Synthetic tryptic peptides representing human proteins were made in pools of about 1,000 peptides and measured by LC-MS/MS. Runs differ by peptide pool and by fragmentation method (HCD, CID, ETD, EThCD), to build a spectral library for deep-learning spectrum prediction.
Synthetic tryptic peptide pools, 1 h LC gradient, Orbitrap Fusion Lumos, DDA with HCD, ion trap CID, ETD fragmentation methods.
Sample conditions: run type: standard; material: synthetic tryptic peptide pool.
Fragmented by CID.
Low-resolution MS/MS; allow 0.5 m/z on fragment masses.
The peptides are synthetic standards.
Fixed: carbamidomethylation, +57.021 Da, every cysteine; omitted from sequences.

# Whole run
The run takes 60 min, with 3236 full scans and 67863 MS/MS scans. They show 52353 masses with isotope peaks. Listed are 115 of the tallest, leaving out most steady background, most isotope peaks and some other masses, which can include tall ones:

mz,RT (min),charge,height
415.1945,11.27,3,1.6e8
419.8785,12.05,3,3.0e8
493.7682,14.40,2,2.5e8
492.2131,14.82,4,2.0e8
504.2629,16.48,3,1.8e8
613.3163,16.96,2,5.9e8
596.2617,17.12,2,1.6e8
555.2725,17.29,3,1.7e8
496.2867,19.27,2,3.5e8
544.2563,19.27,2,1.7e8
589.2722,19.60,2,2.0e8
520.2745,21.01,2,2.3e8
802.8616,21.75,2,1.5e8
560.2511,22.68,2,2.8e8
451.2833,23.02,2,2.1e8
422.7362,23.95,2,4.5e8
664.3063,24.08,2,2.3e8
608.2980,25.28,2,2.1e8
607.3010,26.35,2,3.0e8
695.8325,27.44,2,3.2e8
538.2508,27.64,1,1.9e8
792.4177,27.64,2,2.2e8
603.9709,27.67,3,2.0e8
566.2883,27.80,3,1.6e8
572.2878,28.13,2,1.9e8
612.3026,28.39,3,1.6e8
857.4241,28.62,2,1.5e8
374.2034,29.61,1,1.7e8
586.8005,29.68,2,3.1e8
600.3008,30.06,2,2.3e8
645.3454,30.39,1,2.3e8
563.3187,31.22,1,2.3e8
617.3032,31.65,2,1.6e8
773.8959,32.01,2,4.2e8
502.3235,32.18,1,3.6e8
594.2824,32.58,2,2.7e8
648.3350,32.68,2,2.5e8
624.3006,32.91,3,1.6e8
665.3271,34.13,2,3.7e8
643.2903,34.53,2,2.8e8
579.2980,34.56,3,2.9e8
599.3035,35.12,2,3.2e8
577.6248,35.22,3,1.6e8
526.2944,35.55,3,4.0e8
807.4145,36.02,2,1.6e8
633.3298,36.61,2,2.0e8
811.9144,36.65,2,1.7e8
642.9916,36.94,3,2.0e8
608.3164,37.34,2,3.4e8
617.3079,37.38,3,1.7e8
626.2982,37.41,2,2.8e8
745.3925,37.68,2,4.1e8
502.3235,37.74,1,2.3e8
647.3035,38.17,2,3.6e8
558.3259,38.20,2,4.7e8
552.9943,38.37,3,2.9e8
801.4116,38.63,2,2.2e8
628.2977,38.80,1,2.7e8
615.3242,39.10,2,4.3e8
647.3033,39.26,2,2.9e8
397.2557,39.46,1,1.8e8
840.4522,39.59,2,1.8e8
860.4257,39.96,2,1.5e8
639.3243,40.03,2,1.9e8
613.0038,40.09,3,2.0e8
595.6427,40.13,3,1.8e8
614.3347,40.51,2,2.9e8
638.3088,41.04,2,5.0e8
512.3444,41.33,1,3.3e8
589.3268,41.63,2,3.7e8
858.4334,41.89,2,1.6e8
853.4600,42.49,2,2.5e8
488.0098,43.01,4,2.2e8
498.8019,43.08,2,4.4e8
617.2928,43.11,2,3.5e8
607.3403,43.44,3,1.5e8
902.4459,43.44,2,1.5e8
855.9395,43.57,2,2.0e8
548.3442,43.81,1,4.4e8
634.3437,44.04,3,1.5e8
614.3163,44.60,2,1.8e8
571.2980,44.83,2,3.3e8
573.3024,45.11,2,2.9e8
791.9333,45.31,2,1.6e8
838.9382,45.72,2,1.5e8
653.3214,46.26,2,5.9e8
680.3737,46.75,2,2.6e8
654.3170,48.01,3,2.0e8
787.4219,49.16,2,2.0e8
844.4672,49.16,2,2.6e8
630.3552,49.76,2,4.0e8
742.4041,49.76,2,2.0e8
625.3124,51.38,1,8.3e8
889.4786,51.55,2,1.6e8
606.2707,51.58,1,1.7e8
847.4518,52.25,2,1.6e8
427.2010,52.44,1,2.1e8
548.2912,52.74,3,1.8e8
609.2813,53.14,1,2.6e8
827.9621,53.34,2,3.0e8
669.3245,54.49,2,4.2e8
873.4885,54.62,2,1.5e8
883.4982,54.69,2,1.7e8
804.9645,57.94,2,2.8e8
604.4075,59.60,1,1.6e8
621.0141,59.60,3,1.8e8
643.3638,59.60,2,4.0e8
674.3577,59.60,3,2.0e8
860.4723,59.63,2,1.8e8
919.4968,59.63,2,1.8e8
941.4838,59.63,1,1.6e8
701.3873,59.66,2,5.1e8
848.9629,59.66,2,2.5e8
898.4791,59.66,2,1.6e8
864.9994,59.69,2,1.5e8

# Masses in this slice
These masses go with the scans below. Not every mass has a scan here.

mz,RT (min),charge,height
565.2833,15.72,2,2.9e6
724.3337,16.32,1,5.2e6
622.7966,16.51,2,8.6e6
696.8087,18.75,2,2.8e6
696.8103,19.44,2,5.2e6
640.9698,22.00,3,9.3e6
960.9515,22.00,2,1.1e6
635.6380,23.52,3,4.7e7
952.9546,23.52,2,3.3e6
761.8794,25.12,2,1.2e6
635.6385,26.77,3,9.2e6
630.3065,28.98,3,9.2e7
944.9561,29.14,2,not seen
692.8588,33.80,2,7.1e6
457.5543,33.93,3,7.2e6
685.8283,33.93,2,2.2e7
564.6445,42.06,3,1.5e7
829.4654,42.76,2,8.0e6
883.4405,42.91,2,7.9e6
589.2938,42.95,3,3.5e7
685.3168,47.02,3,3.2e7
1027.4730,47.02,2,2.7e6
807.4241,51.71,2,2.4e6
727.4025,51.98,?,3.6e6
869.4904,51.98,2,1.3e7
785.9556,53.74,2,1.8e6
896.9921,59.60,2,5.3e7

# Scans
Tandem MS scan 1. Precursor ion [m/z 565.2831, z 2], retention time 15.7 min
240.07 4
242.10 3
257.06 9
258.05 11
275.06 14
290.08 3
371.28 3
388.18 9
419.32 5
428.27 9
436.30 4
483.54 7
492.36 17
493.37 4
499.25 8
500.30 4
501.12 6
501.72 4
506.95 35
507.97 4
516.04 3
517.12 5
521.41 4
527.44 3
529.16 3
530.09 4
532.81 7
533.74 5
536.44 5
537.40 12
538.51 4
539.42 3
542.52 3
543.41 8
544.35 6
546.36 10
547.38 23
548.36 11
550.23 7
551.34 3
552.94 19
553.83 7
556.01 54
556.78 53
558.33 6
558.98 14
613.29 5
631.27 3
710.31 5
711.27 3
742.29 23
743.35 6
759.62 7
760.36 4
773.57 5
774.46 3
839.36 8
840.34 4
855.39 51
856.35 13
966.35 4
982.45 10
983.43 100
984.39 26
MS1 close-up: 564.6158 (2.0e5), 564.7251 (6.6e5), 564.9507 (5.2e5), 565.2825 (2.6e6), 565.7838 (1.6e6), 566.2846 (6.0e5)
Peak assignments: 275.06 y2 | 388.18 y3 | 517.12 y4 | 631.27 y5 | 760.36 y6 | 742.29 b6 | 855.39 b7 | 428.27 b7(2+) | 983.43 b8 | 492.36 b8(2+) | 257.06 y2-H2O | 258.05 y2-NH3 | 966.35 b8-NH3 | 556.01 precursor-H2O(2+) | 984.39 b8 isotope
Sequence: RVNENELQQ - 0.99

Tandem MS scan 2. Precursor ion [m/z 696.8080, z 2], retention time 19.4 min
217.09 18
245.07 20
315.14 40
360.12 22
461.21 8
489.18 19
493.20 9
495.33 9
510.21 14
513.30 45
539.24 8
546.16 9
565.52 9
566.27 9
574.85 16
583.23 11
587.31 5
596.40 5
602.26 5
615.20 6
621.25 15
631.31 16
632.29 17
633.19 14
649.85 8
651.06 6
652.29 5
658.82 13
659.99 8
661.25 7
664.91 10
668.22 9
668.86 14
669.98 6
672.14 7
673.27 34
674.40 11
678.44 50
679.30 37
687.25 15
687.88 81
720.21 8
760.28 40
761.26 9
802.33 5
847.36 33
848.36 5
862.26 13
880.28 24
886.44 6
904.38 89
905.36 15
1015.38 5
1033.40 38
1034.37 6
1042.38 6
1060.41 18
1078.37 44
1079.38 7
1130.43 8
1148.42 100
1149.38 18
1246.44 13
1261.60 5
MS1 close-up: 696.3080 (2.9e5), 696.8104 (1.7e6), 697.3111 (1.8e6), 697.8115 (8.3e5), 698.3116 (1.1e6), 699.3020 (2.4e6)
Peak assignments: 315.14 y3 | 513.30 y5 | 673.27 y6 | 760.28 y7 | 847.36 y8 | 904.38 y9 | 1033.40 y10 | 1148.42 y11 | 574.85 y11(2+) | 1261.60 y12 | 631.31 y12(2+) | 245.07 b2 | 360.12 b3 | 489.18 b4 | 546.16 b5 | 720.21 b7 | 880.28 b8 | 1078.37 b10 | 1246.44 b12 | 495.33 y5-H2O | 886.44 y9-H2O | 1015.38 y10-H2O | 1130.43 y11-H2O | 615.20 b6-H2O | 862.26 b8-H2O | 1060.41 b10-H2O | 217.09 a2 | 461.21 a4 | 687.88 precursor-H2O(2+) | 674.40 y6 isotope | 761.26 y7 isotope | 848.36 y8 isotope | 905.36 y9 isotope | 1034.37 y10 isotope | 1079.38 b10 isotope | 1149.38 y11 isotope
Sequence: MLDEGSSCPTPAK - 0.99

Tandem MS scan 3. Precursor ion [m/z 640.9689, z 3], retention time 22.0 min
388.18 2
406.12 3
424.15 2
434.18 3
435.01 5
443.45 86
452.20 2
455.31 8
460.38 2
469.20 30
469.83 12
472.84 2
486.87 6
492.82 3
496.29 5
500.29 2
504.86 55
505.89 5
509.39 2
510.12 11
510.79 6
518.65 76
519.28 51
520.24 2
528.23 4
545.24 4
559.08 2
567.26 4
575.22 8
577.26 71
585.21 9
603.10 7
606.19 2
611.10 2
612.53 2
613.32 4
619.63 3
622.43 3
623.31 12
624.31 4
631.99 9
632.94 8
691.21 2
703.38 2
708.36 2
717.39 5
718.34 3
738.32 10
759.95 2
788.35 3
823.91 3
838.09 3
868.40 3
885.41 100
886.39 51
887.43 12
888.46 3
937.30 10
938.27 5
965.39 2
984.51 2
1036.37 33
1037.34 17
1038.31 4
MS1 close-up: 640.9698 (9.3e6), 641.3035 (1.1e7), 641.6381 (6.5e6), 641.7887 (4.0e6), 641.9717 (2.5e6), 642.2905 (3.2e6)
Peak assignments: 717.39 y6 | 788.35 y7 | 885.41 y8 | 443.45 y8(2+) | 984.51 y9 | 492.82 y9(2+) | 838.09 y14(2+) | 937.30 b7 | 469.20 b7(2+) | 1036.37 b8 | 518.65 b8(2+) | 567.26 b9(2+) | 703.38 b12(2+) | 823.91 b14(2+) | 585.21 y5-H2O | 718.34 y6 isotope | 886.39 y8 isotope | 938.27 b7 isotope | 1037.34 b8 isotope
Sequence: M[Oxidation]VEM[Oxidation]HNYVPANSLQQK - 0.99

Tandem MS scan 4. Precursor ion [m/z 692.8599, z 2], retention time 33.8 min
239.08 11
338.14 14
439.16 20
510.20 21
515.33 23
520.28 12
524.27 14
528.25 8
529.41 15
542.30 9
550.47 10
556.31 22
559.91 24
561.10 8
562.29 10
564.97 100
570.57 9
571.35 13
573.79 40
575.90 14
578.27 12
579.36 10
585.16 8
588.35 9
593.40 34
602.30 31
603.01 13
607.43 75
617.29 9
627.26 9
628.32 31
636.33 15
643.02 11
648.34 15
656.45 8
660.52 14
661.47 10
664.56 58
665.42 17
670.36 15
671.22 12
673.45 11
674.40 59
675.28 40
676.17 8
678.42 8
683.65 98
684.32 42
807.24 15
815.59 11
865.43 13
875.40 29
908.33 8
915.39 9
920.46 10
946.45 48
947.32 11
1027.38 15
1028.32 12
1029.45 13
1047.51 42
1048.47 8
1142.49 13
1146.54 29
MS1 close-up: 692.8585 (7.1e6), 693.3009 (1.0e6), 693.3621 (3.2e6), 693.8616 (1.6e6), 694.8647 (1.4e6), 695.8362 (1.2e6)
Peak assignments: 239.08 y2 | 338.14 y3 | 439.16 y4 | 510.20 y5 | 865.43 y8 | 1142.49 y10 | 636.33 y11(2+) | 520.28 b4 | 648.34 b5 | 875.40 b7 | 946.45 b8 | 1047.51 b9 | 1146.54 b10 | 573.79 b10(2+) | 602.30 b11(2+) | 1029.45 b9-H2O | 683.65 precursor-H2O(2+) | 947.32 b8 isotope | 1048.47 b9 isotope
Sequence: LENYKNLATVGY - 0.99

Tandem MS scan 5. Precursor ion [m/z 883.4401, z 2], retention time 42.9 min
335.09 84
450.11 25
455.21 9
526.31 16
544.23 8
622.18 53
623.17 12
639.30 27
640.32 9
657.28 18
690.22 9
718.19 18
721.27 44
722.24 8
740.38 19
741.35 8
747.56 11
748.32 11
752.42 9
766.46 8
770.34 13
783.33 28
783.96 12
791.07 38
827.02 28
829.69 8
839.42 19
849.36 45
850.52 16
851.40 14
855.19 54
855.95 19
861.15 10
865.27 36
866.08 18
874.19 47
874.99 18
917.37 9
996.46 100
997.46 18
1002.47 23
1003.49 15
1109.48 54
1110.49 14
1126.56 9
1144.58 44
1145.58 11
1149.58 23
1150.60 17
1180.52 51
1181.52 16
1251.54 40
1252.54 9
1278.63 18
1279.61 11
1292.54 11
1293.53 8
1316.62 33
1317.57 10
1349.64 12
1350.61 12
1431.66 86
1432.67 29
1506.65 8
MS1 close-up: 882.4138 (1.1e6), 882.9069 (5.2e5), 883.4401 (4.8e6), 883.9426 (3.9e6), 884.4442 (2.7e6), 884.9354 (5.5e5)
Peak assignments: 335.09 y2 | 450.11 y3 | 622.18 y5 | 721.27 y6 | 849.36 y7 | 996.46 y8 | 1109.48 y9 | 1180.52 y10 | 1251.54 y11 | 690.22 y12(2+) | 783.33 y13(2+) | 827.02 y14(2+) | 657.28 b6 | 770.34 b7 | 917.37 b8 | 1144.58 b10 | 1316.62 b12 | 1431.66 b13 | 639.30 b6-H2O | 752.42 b7-H2O | 1126.56 b10-H2O | 874.19 precursor-H2O(2+) | 623.17 y5 isotope | 722.24 y6 isotope | 850.52 y7 isotope | 997.46 y8 isotope | 1110.49 y9 isotope | 1145.58 b10 isotope | 1181.52 y10 isotope | 1252.54 y11 isotope | 1317.57 b12 isotope | 1432.67 b13 isotope
Sequence: ISWQAAIFKVGDDCR - 0.99

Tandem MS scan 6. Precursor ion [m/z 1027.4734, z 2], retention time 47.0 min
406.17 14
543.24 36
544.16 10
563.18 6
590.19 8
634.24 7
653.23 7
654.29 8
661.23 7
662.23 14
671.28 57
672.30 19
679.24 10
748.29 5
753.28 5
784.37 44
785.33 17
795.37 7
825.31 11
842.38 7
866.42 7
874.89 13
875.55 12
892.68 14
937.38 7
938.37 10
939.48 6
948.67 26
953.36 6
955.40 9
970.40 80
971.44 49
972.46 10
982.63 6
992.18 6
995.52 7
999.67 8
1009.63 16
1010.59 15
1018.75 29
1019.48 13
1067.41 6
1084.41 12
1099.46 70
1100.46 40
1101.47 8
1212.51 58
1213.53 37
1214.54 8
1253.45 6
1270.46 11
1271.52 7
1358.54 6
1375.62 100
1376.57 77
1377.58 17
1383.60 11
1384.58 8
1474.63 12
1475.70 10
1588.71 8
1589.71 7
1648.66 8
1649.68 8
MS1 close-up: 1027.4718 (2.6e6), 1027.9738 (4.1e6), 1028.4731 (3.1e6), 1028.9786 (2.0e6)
Peak assignments: 406.17 y3 | 543.24 y4 | 671.28 y5 | 784.37 y6 | 970.40 y7 | 1099.46 y8 | 1212.51 y9 | 1375.62 y10 | 1474.63 y11 | 1588.71 y12 | 795.37 y12(2+) | 874.89 y13(2+) | 948.67 y14(2+) | 992.18 y15(2+) | 679.24 b6 | 842.38 b7 | 955.40 b8 | 1084.41 b9 | 1270.46 b10 | 1383.60 b11 | 1648.66 b13 | 653.23 y5-H2O | 654.29 y5-NH3 | 953.36 y7-NH3 | 1358.54 y10-NH3 | 563.18 b5-NH3 | 661.23 b6-H2O | 662.23 b6-NH3 | 825.31 b7-NH3 | 937.38 b8-H2O | 938.37 b8-NH3 | 1067.41 b9-NH3 | 1253.45 b10-NH3 | 1018.75 precursor-H2O(2+) | 544.16 y4 isotope | 672.30 y5 isotope | 785.33 y6 isotope | 939.48 b8-NH3 isotope | 971.44 y7 isotope | 1100.46 y8 isotope | 1213.53 y9 isotope | 1271.52 b10 isotope | 1376.57 y10 isotope | 1384.58 b11 isotope | 1475.70 y11 isotope | 1589.71 y12 isotope | 1649.68 b13 isotope
Sequence: ASFCNVYLEWIQHCAR - 0.99

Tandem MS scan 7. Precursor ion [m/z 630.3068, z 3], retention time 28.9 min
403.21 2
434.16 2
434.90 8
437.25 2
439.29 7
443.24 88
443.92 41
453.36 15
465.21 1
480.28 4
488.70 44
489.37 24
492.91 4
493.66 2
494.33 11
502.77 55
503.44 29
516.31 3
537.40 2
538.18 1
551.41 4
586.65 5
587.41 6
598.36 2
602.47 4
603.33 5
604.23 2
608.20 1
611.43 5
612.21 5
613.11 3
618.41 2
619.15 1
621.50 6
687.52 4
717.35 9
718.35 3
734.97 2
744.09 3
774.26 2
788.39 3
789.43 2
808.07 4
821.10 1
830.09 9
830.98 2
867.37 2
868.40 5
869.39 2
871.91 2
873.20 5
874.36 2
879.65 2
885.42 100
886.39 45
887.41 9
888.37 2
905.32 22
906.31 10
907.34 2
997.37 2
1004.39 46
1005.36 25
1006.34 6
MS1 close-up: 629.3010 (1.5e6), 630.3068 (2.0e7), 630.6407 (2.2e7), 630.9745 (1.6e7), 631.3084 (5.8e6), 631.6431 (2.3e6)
Relative to scan 3, this peptide measures about 31.99 Da lighter. Recurring here: that scan's y6, y7, y8, y8(2+) and y9(2+). Shifted by that mass, divided by the ion's charge: that scan's b7 to 905.32, b7(2+) to 453.36, b8 to 1004.39, b8(2+) to 502.77, b9(2+) to 551.41.
Peak assignments: 403.21 y3 | 516.31 y4 | 603.33 y5 | 717.35 y6 | 788.39 y7 | 885.42 y8 | 443.24 y8(2+) | 492.91 y9(2+) | 830.09 y14(2+) | 905.32 b7 | 453.36 b7(2+) | 1004.39 b8 | 502.77 b8(2+) | 551.41 b9(2+) | 808.07 b14(2+) | 871.91 b15(2+) | 604.23 y5 isotope | 718.35 y6 isotope | 789.43 y7 isotope | 886.39 y8 isotope | 906.31 b7 isotope | 1005.36 b8 isotope
Sequence: MVEMHNYVPANSLQQK - 0.99

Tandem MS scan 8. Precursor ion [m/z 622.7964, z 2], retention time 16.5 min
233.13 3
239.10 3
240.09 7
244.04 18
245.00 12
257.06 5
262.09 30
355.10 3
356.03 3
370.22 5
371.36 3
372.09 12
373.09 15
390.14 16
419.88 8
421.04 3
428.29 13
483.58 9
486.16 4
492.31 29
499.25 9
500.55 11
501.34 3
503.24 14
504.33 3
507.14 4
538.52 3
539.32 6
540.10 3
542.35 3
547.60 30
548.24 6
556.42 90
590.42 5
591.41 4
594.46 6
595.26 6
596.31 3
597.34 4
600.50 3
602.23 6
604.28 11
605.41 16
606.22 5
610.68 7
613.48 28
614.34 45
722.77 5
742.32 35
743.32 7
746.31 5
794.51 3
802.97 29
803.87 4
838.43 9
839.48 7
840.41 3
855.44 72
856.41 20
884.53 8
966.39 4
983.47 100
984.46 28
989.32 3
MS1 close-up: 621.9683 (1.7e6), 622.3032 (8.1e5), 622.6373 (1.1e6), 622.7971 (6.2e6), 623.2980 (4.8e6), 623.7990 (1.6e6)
Relative to scan 1, the neutral mass is about 115.03 Da heavier. Shared peaks include that scan's b6, b7, b7(2+), b8 and b8(2+). Shifted by that mass: that scan's y2 to 390.14 (y3 here), y3 to 503.24 (y4 here), y5 to 746.31 (y6 here).
Peak assignments: 262.09 y2 | 390.14 y3 | 503.24 y4 | 746.31 y6 | 989.32 y8 | 370.22 b3 | 499.25 b4 | 742.32 b6 | 855.44 b7 | 428.29 b7(2+) | 983.47 b8 | 492.31 b8(2+) | 556.42 b9(2+) | 244.04 y2-H2O | 372.09 y3-H2O | 373.09 y3-NH3 | 239.10 b2-NH3 | 838.43 b7-NH3 | 966.39 b8-NH3 | 504.33 y4 isotope | 743.32 b6 isotope | 856.41 b7 isotope | 984.46 b8 isotope
Sequence: RVNENELQQD - 0.99

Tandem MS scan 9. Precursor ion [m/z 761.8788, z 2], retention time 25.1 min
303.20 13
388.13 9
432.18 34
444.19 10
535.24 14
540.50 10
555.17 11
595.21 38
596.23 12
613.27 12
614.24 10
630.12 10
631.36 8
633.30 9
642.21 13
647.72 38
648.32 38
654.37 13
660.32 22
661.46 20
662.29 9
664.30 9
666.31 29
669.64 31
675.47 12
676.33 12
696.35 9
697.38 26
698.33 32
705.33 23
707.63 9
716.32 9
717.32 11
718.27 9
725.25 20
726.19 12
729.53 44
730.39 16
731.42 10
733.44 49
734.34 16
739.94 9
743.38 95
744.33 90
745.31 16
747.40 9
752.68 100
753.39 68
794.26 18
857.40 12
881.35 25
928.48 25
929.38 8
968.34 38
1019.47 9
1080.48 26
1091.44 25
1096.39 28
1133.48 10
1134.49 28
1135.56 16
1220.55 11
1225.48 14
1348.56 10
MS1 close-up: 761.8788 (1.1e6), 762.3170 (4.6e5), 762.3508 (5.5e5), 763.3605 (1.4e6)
Peak assignments: 303.20 y2 | 432.18 y3 | 595.21 y4 | 666.31 y5 | 794.26 y6 | 881.35 y7 | 968.34 y8 | 1096.39 y9 | 1225.48 y10 | 613.27 y10(2+) | 669.64 y11(2+) | 705.33 y12(2+) | 555.17 b5 | 642.21 b6 | 857.40 b8 | 928.48 b9 | 1091.44 b10 | 1220.55 b11 | 1348.56 b12 | 752.68 precursor-H2O(2+) | 596.23 y4 isotope | 929.38 b9 isotope
Sequence: LAIEQSSQAYEQR - 0.99

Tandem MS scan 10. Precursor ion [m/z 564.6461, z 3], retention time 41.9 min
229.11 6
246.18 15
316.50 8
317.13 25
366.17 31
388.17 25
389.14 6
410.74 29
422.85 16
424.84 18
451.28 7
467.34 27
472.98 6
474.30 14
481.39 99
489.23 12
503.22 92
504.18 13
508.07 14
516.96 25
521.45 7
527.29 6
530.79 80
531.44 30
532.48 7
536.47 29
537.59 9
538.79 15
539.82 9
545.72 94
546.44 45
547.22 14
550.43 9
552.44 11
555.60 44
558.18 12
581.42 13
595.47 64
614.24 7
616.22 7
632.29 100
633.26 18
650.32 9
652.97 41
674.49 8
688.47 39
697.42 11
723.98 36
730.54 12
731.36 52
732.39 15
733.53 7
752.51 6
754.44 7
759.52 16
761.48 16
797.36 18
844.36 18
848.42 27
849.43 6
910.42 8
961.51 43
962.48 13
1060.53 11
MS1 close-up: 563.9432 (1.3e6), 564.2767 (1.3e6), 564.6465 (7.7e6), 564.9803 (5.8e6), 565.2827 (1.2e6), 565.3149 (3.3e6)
Peak assignments: 246.18 y2 | 317.13 y3 | 388.17 y4 | 503.22 y5 | 632.29 y6 | 731.36 y7 | 366.17 y7(2+) | 844.36 y8 | 422.85 y8(2+) | 697.42 y12(2+) | 761.48 y13(2+) | 508.07 y13(3+) | 797.36 y14(2+) | 848.42 b7 | 424.84 b7(2+) | 961.51 b8 | 481.39 b8(2+) | 1060.53 b9 | 530.79 b9(2+) | 595.47 b10(2+) | 652.97 b11(2+) | 688.47 b12(2+) | 723.98 b13(2+) | 759.52 b14(2+) | 229.11 y2-NH3 | 614.24 y6-H2O | 752.51 y13-H2O(2+) | 389.14 y4 isotope | 504.18 y5 isotope | 633.26 y6 isotope | 732.39 y7 isotope | 849.43 b7 isotope | 962.48 b8 isotope
Sequence: VAQLHWILVEDAAAR - 0.99

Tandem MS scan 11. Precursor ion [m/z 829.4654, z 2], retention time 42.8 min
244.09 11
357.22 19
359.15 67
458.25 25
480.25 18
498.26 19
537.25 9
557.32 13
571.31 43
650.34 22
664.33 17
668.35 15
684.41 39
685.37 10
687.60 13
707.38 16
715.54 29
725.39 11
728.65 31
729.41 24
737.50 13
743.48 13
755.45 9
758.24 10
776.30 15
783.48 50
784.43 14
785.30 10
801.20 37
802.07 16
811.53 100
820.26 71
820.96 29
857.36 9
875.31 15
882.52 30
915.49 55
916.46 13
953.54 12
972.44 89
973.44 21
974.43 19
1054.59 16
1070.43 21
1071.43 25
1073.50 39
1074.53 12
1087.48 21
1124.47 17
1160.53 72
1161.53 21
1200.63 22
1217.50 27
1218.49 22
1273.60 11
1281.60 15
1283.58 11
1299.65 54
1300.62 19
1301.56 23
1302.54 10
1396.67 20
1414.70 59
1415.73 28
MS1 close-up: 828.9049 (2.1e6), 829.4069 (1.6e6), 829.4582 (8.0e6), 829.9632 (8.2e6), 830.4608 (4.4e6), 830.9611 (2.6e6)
Peak assignments: 244.09 y2 | 357.22 y3 | 557.32 y5 | 915.49 y8 | 458.25 y8(2+) | 972.44 y9 | 1073.50 y10 | 537.25 y10(2+) | 1160.53 y11 | 1273.60 y12 | 737.50 y14(2+) | 498.26 b5 | 743.48 b8 | 1301.56 b13 | 1414.70 b14 | 480.25 b5-H2O | 668.35 b7-H2O | 725.39 b8-H2O | 1283.58 b13-H2O | 1396.67 b14-H2O | 820.26 precursor-H2O(2+) | 916.46 y8 isotope | 973.44 y9 isotope | 1074.53 y10 isotope | 1161.53 y11 isotope | 1302.54 b13 isotope | 1415.73 b14 isotope
Sequence: ALVTLSTGPTCSILPK - 0.99

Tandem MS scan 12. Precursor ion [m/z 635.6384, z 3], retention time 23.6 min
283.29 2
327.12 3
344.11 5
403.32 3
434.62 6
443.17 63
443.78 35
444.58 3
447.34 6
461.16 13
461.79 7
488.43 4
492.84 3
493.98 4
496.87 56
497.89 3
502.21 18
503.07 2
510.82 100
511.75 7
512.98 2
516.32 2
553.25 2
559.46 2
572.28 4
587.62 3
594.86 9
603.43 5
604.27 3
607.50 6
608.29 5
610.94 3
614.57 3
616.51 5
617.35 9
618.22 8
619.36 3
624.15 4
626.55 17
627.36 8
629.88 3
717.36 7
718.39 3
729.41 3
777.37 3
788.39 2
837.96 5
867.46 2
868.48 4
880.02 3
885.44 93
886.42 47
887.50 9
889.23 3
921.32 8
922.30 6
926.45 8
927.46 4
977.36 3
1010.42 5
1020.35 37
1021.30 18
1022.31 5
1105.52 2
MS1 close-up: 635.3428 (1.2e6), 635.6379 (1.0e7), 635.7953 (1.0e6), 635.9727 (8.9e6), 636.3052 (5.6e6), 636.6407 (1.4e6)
Compared with scan 3, the neutral mass is about 15.99 Da lighter. Shared peaks include scan 3's y6, y7, y8, y8(2+), y9(2+) and y14(2+). Moved by the same mass, divided by the ion's charge: that scan's b7 to 921.32, b8 to 1020.35, b8(2+) to 510.82.
Peak assignments: 403.32 y3 | 516.32 y4 | 603.43 y5 | 717.36 y6 | 788.39 y7 | 885.44 y8 | 443.17 y8(2+) | 492.84 y9(2+) | 837.96 y14(2+) | 921.32 b7 | 1020.35 b8 | 510.82 b8(2+) | 594.86 b10(2+) | 880.02 b15(2+) | 461.16 b7(2+) or y12-H2O(3+) | 718.39 y6 isotope | 886.42 y8 isotope | 922.30 b7 isotope | 1021.30 b8 isotope
Sequence: MVEM[Oxidation]HNYVPANSLQQK - 0.95

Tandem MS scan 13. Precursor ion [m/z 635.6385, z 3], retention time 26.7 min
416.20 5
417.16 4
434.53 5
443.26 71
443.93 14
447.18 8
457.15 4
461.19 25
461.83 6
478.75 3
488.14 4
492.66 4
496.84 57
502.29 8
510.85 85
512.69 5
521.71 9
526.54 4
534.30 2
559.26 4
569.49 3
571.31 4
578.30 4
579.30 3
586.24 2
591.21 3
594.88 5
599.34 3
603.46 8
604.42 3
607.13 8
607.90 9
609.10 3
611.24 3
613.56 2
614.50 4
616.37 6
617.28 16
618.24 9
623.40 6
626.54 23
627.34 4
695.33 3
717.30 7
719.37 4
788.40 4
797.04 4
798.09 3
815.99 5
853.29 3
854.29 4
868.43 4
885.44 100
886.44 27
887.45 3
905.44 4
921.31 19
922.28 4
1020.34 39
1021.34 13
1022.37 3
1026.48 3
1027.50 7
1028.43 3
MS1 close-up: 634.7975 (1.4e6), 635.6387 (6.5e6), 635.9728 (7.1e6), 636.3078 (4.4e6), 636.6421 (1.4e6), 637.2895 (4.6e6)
Same precursor as scan 12, but 3 min later. Recurring here: scan 12's b7, b8, b8(2+), y6, y7, y8 and y8(2+).
Peak assignments: 717.30 y6 | 788.40 y7 | 885.44 y8 | 443.26 y8(2+) | 921.31 b7 | 1020.34 b8 | 510.85 b8(2+) | 461.19 b7(2+) or y12-H2O(3+) | 886.44 y8 isotope | 922.28 b7 isotope | 1021.34 b8 isotope
Sequence: MVEM[Oxidation]HNYVPANSLQQK - 0.75; else M[Oxidation]VEMHNYVPANSLQQK - 0.20
Positional isomers that this scan does not fully resolve.

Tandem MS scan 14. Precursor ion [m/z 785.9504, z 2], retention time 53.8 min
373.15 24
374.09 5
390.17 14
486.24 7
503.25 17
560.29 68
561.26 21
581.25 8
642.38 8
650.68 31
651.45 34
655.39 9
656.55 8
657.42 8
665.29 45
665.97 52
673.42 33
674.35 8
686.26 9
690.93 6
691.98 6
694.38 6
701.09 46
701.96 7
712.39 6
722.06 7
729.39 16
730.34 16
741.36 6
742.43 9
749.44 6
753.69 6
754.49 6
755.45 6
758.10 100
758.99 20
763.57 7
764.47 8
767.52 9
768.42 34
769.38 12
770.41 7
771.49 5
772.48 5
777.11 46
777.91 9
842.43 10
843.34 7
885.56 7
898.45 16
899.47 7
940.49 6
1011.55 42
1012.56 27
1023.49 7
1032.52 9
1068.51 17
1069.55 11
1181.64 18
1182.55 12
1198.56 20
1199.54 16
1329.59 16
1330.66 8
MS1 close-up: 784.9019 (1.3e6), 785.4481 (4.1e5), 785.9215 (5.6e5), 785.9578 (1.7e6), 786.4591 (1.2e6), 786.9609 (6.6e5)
Peak assignments: 390.17 y3 | 503.25 y4 | 560.29 y5 | 673.42 y6 | 885.56 y8 | 1032.52 y9 | 581.25 y10(2+) | 1329.59 y12 | 665.29 y12(2+) | 701.09 y13(2+) | 686.26 b7 | 898.45 b9 | 1011.55 b10 | 1068.51 b11 | 1181.64 b12 | 373.15 y3-NH3 | 486.24 y4-NH3 | 655.39 y6-H2O | 741.36 y14-H2O(2+) | 777.11 precursor-H2O(2+) | 374.09 y3-NH3 isotope | 561.26 y5 isotope | 674.35 y6 isotope | 899.47 b9 isotope | 1012.56 b10 isotope | 1069.55 b11 isotope | 1182.55 b12 isotope | 1330.66 y12 isotope
Sequence: AVAPAEFVLLGITNR - 0.99

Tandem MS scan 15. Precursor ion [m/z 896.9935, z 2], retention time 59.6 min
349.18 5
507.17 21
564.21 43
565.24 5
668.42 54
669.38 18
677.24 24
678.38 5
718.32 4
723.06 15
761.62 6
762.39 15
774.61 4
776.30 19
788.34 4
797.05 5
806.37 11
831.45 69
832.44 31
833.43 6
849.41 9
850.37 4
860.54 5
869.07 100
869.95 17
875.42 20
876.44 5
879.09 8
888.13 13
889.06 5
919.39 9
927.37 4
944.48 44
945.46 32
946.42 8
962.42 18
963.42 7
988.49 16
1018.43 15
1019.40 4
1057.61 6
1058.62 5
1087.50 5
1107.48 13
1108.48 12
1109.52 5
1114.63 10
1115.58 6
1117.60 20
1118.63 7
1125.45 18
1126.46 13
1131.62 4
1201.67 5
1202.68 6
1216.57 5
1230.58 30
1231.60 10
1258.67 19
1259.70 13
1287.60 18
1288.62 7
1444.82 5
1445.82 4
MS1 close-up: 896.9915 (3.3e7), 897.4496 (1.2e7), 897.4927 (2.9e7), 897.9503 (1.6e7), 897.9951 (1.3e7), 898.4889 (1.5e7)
Peak assignments: 668.42 y6 | 831.45 y7 | 944.48 y8 | 1057.61 y9 | 1114.63 y10 | 1201.67 y11 | 1258.67 y12 | 1444.82 y13 | 723.06 y13(2+) | 349.18 b3 | 849.41 b8 | 962.42 b9 | 1125.45 b10 | 718.32 b7-H2O | 1107.48 b10-H2O | 507.17 a4 | 564.21 a5 | 888.13 precursor-H2O(2+) | 669.38 y6 isotope | 832.44 y7 isotope | 850.37 b8 isotope | 945.46 y8 isotope | 963.42 b9 isotope | 1058.62 y9 isotope | 1115.58 y10 isotope | 1126.46 b10 isotope | 1259.70 y12 isotope | 1445.82 y13 isotope
Sequence: NSFWGSGLLYPVALLR - 0.99

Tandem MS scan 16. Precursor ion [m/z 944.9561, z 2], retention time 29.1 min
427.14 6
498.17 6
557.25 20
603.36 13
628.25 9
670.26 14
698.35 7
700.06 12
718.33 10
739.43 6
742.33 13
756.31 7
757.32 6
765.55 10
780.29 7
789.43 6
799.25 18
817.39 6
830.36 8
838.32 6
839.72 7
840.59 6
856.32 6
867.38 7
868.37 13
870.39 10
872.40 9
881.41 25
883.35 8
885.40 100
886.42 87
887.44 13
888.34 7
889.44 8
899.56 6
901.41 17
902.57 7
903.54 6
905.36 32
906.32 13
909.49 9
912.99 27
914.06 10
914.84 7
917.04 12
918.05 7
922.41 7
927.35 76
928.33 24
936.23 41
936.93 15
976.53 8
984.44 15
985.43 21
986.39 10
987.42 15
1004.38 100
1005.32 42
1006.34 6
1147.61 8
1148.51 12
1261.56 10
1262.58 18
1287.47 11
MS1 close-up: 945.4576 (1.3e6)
Same neutral mass as scan 7, in a different charge state and at about the same time. Recurring here: scan 7's b7, b8, y5 and y8.
Peak assignments: 603.36 y5 | 885.40 y8 | 984.44 y9 | 1147.61 y10 | 1261.56 y11 | 700.06 y12(2+) | 765.55 y13(2+) | 628.25 b5 | 742.33 b6 | 905.36 b7 | 1004.38 b8 | 867.38 y8-H2O | 756.31 y13-H2O(2+) | 987.42 b8-NH3 | 936.23 precursor-H2O(2+) | 906.32 b7 isotope | 1005.32 b8 isotope
Sequence: MVEMHNYVPANSLQQK - 0.99

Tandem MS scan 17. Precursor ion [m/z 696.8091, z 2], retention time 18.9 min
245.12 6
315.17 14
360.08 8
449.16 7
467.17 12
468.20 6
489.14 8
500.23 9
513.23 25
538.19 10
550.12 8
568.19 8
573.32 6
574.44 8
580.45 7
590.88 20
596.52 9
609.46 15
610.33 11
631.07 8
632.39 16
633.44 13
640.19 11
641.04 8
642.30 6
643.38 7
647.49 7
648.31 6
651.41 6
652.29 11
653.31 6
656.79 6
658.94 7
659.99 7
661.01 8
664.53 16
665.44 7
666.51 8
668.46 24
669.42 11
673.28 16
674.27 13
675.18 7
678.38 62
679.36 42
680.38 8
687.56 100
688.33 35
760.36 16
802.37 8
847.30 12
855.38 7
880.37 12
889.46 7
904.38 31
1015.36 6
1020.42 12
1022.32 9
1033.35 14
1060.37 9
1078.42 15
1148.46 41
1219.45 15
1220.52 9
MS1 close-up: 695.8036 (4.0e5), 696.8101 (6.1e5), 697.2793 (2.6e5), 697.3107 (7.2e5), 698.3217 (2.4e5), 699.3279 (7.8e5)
Same precursor as scan 2. Recurring here: scan 2's y3, y5, y6, y7, y8, y9, y10 and y11.
Peak assignments: 315.17 y3 | 513.23 y5 | 673.28 y6 | 760.36 y7 | 847.30 y8 | 904.38 y9 | 1033.35 y10 | 1148.46 y11 | 245.12 b2 | 360.08 b3 | 489.14 b4 | 880.37 b8 | 1078.42 b10 | 1015.36 y10-H2O | 1060.37 b10-H2O | 687.56 precursor-H2O(2+)
Sequence: MLDEGSSCPTPAK - 0.99

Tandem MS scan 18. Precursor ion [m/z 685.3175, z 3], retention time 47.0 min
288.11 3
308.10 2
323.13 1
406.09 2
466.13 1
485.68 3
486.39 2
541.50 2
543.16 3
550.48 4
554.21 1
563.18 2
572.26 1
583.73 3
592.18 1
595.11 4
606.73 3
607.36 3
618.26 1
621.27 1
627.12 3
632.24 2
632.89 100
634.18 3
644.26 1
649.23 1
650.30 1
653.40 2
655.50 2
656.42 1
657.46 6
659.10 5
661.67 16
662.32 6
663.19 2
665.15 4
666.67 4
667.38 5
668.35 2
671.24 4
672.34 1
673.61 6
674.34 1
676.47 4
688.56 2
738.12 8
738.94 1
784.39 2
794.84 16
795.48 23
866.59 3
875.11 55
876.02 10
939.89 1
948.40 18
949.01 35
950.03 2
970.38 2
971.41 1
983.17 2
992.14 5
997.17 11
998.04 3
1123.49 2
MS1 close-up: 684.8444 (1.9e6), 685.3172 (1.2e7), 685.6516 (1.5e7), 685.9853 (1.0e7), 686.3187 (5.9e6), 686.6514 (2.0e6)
The same neutral mass as scan 6, at another charge and at about the same time. Recurring here: scan 6's y4, y5, y6, y13(2+), y14(2+) and y15(2+).
Peak assignments: 543.16 y4 | 671.24 y5 | 784.39 y6 | 550.48 y8(2+) | 606.73 y9(2+) | 688.56 y10(2+) | 738.12 y11(2+) | 794.84 y12(2+) | 875.11 y13(2+) | 583.73 y13(3+) | 948.40 y14(2+) | 632.89 y14(3+) | 992.14 y15(2+) | 661.67 y15(3+) | 288.11 b3-H2O | 662.32 b6-NH3 | 663.19 b6-NH3 isotope | 672.34 y5 isotope
Sequence: ASFCNVYLEWIQHCAR - 0.99

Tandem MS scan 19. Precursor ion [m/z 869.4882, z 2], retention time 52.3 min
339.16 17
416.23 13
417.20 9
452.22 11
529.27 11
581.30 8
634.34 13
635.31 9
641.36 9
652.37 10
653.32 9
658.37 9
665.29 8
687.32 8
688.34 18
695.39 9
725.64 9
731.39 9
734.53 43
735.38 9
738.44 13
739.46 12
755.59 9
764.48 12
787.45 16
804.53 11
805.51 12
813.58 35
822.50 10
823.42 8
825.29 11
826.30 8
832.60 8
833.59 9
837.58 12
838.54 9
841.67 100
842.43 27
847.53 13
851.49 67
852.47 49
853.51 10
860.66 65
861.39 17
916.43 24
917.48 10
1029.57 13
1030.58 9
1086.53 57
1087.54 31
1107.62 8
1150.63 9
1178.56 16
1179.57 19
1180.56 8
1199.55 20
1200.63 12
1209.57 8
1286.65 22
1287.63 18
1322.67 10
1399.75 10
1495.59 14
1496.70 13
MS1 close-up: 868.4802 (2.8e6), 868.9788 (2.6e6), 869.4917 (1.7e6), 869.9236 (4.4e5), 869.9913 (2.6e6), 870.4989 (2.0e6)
Peak assignments: -
Sequence: none found

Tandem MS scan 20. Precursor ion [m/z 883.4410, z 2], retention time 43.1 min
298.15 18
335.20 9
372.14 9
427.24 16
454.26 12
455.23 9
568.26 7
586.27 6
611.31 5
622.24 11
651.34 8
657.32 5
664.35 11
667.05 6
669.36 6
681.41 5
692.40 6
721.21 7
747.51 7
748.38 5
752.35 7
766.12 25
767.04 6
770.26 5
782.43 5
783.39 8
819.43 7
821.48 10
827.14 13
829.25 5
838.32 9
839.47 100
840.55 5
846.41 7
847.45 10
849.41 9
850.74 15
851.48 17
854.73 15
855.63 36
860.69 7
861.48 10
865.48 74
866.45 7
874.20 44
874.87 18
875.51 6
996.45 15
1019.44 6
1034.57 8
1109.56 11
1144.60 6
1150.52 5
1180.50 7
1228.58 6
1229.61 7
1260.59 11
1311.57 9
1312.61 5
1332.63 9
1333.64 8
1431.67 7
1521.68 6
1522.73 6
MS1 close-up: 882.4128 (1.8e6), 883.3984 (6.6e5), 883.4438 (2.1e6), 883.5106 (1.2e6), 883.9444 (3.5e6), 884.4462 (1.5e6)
Same precursor as scan 5 and at about the same time. Recurring here: that scan's y5, y6, y7, y8, y9, y10, y13(2+) and y14(2+).
Peak assignments: 335.20 y2 | 622.24 y5 | 721.21 y6 | 849.41 y7 | 996.45 y8 | 1109.56 y9 | 1180.50 y10 | 783.39 y13(2+) | 827.14 y14(2+) | 586.27 b5 | 657.32 b6 | 1144.60 b10 | 1431.67 b13 | 681.41 y12-H2O(2+) | 568.26 b5-H2O | 752.35 b7-H2O | 874.20 precursor-H2O(2+)
Sequence: ISWQAAIFKVGDDCR - 0.99

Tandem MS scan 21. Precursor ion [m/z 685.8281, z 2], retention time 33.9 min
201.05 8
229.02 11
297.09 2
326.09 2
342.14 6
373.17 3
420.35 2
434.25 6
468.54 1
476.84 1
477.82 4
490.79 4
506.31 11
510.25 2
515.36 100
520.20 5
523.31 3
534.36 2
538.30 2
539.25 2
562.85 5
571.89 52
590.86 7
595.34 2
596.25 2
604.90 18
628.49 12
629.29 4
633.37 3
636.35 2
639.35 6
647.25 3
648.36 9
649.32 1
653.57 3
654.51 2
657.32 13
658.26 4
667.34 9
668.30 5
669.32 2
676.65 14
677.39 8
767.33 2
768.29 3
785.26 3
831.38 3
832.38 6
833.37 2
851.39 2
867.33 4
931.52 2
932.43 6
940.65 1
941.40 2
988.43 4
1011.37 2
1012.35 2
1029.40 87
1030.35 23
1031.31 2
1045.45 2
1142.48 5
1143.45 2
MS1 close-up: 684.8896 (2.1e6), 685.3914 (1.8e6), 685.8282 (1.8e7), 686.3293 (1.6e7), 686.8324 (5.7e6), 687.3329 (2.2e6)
Peak assignments: 326.09 y3 | 520.20 y5 | 657.32 y6 | 785.26 y7 | 932.43 y8 | 1029.40 y9 | 515.36 y9(2+) | 1142.48 y10 | 571.89 y10(2+) | 628.49 y11(2+) | 229.02 b2 | 342.14 b3 | 851.39 b7 | 988.43 b8 | 1045.45 b9 | 604.90 b10(2+) | 648.36 b11(2+) | 767.33 y7-H2O | 768.29 y7-NH3 | 1011.37 y9-H2O | 506.31 y9-H2O(2+) | 201.05 a2 | 676.65 precursor-H2O(2+) | 658.26 y6 isotope | 1030.35 y9 isotope | 1143.45 y10 isotope
Sequence: DILPFQHHGYSG - 0.99

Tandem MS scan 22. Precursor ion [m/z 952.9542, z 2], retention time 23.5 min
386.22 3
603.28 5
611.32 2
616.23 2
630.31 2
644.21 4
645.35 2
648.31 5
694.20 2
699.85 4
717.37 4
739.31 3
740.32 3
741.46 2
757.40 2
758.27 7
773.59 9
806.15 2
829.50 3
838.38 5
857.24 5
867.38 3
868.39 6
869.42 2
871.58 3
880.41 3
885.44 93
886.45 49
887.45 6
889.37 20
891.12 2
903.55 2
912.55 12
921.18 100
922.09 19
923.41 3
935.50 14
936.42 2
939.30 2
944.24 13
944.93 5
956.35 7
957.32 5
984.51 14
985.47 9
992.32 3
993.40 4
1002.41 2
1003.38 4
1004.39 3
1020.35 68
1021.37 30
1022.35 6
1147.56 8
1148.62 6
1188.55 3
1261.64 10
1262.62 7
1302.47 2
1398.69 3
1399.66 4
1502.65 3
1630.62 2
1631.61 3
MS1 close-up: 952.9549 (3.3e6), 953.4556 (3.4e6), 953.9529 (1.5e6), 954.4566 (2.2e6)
Same neutral mass as scan 12, in a different charge state and at about the same time. Shared peaks include scan 12's b7, b8, y5, y6 and y8.
Peak assignments: 603.28 y5 | 717.37 y6 | 885.44 y8 | 984.51 y9 | 1147.56 y10 | 1261.64 y11 | 1398.69 y12 | 699.85 y12(2+) | 773.59 y13(2+) | 644.21 b5 | 758.27 b6 | 921.18 b7 | 1020.35 b8 | 1188.55 b10 | 1302.47 b11 | 1502.65 b13 | 1630.62 b14 | 386.22 y3-NH3 | 867.38 y8-H2O | 868.39 y8-NH3 | 1002.41 b8-H2O | 1003.38 b8-NH3 | 616.23 a5 | 944.24 precursor-H2O(2+) | 645.35 b5 isotope | 869.42 y8-NH3 isotope | 886.45 y8 isotope | 922.09 b7 isotope | 985.47 y9 isotope | 1004.39 b8-NH3 isotope | 1021.37 b8 isotope | 1148.62 y10 isotope | 1262.62 y11 isotope
Sequence: MVEM[Oxidation]HNYVPANSLQQK - 0.99

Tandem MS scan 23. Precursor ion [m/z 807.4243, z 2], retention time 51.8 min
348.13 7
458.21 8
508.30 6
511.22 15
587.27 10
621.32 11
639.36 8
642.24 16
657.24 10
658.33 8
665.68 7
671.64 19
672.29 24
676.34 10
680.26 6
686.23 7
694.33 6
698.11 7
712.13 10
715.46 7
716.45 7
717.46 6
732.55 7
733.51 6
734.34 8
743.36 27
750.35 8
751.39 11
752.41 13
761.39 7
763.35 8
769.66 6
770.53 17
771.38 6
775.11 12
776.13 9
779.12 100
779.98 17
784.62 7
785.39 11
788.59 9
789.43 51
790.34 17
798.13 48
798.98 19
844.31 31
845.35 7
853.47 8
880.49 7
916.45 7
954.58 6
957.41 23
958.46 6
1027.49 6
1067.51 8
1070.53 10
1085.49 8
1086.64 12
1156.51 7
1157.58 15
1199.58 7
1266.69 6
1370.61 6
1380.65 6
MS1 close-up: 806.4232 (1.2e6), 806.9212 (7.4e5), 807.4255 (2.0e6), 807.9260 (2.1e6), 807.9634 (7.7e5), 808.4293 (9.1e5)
Peak assignments: 348.13 y3 | 511.22 y4 | 642.24 y5 | 743.36 y6 | 844.31 y7 | 957.41 y8 | 1070.53 y9 | 1157.58 y10 | 686.23 y12(2+) | 657.24 b6 | 770.53 b7 | 1266.69 b11 | 1380.65 b12 | 639.36 b6-H2O | 752.41 b7-H2O | 853.47 b8-H2O | 954.58 b9-H2O | 1085.49 b10-H2O | 798.13 precursor-H2O(2+) | 771.38 b7 isotope | 845.35 y7 isotope | 958.46 y8 isotope
Sequence: ELTLSLLTTMYNSK - 0.99

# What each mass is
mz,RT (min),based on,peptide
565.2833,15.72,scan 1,RVNENELQQ
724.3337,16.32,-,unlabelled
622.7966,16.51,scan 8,RVNENELQQD
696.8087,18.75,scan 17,MLDEGSSCPTPAK
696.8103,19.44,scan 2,MLDEGSSCPTPAK
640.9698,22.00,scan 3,M[Oxidation]VEM[Oxidation]HNYVPANSLQQK
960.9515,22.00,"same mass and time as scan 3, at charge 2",M[Oxidation]VEM[Oxidation]HNYVPANSLQQK
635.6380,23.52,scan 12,MVEM[Oxidation]HNYVPANSLQQK
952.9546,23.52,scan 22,MVEM[Oxidation]HNYVPANSLQQK
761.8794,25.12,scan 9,LAIEQSSQAYEQR
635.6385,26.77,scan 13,MVEM[Oxidation]HNYVPANSLQQK (site uncertain)
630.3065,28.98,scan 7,MVEMHNYVPANSLQQK
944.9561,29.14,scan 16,MVEMHNYVPANSLQQK
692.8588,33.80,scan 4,LENYKNLATVGY
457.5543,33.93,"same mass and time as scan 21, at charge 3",DILPFQHHGYSG
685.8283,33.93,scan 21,DILPFQHHGYSG
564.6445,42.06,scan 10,VAQLHWILVEDAAAR
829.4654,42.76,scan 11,ALVTLSTGPTCSILPK
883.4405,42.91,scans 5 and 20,ISWQAAIFKVGDDCR
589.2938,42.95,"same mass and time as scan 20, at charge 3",ISWQAAIFKVGDDCR
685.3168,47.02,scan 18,ASFCNVYLEWIQHCAR
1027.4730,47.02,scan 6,ASFCNVYLEWIQHCAR
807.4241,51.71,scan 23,ELTLSLLTTMYNSK
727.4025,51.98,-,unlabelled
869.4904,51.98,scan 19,unlabelled
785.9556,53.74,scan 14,AVAPAEFVLLGITNR
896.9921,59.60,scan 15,NSFWGSGLLYPVALLR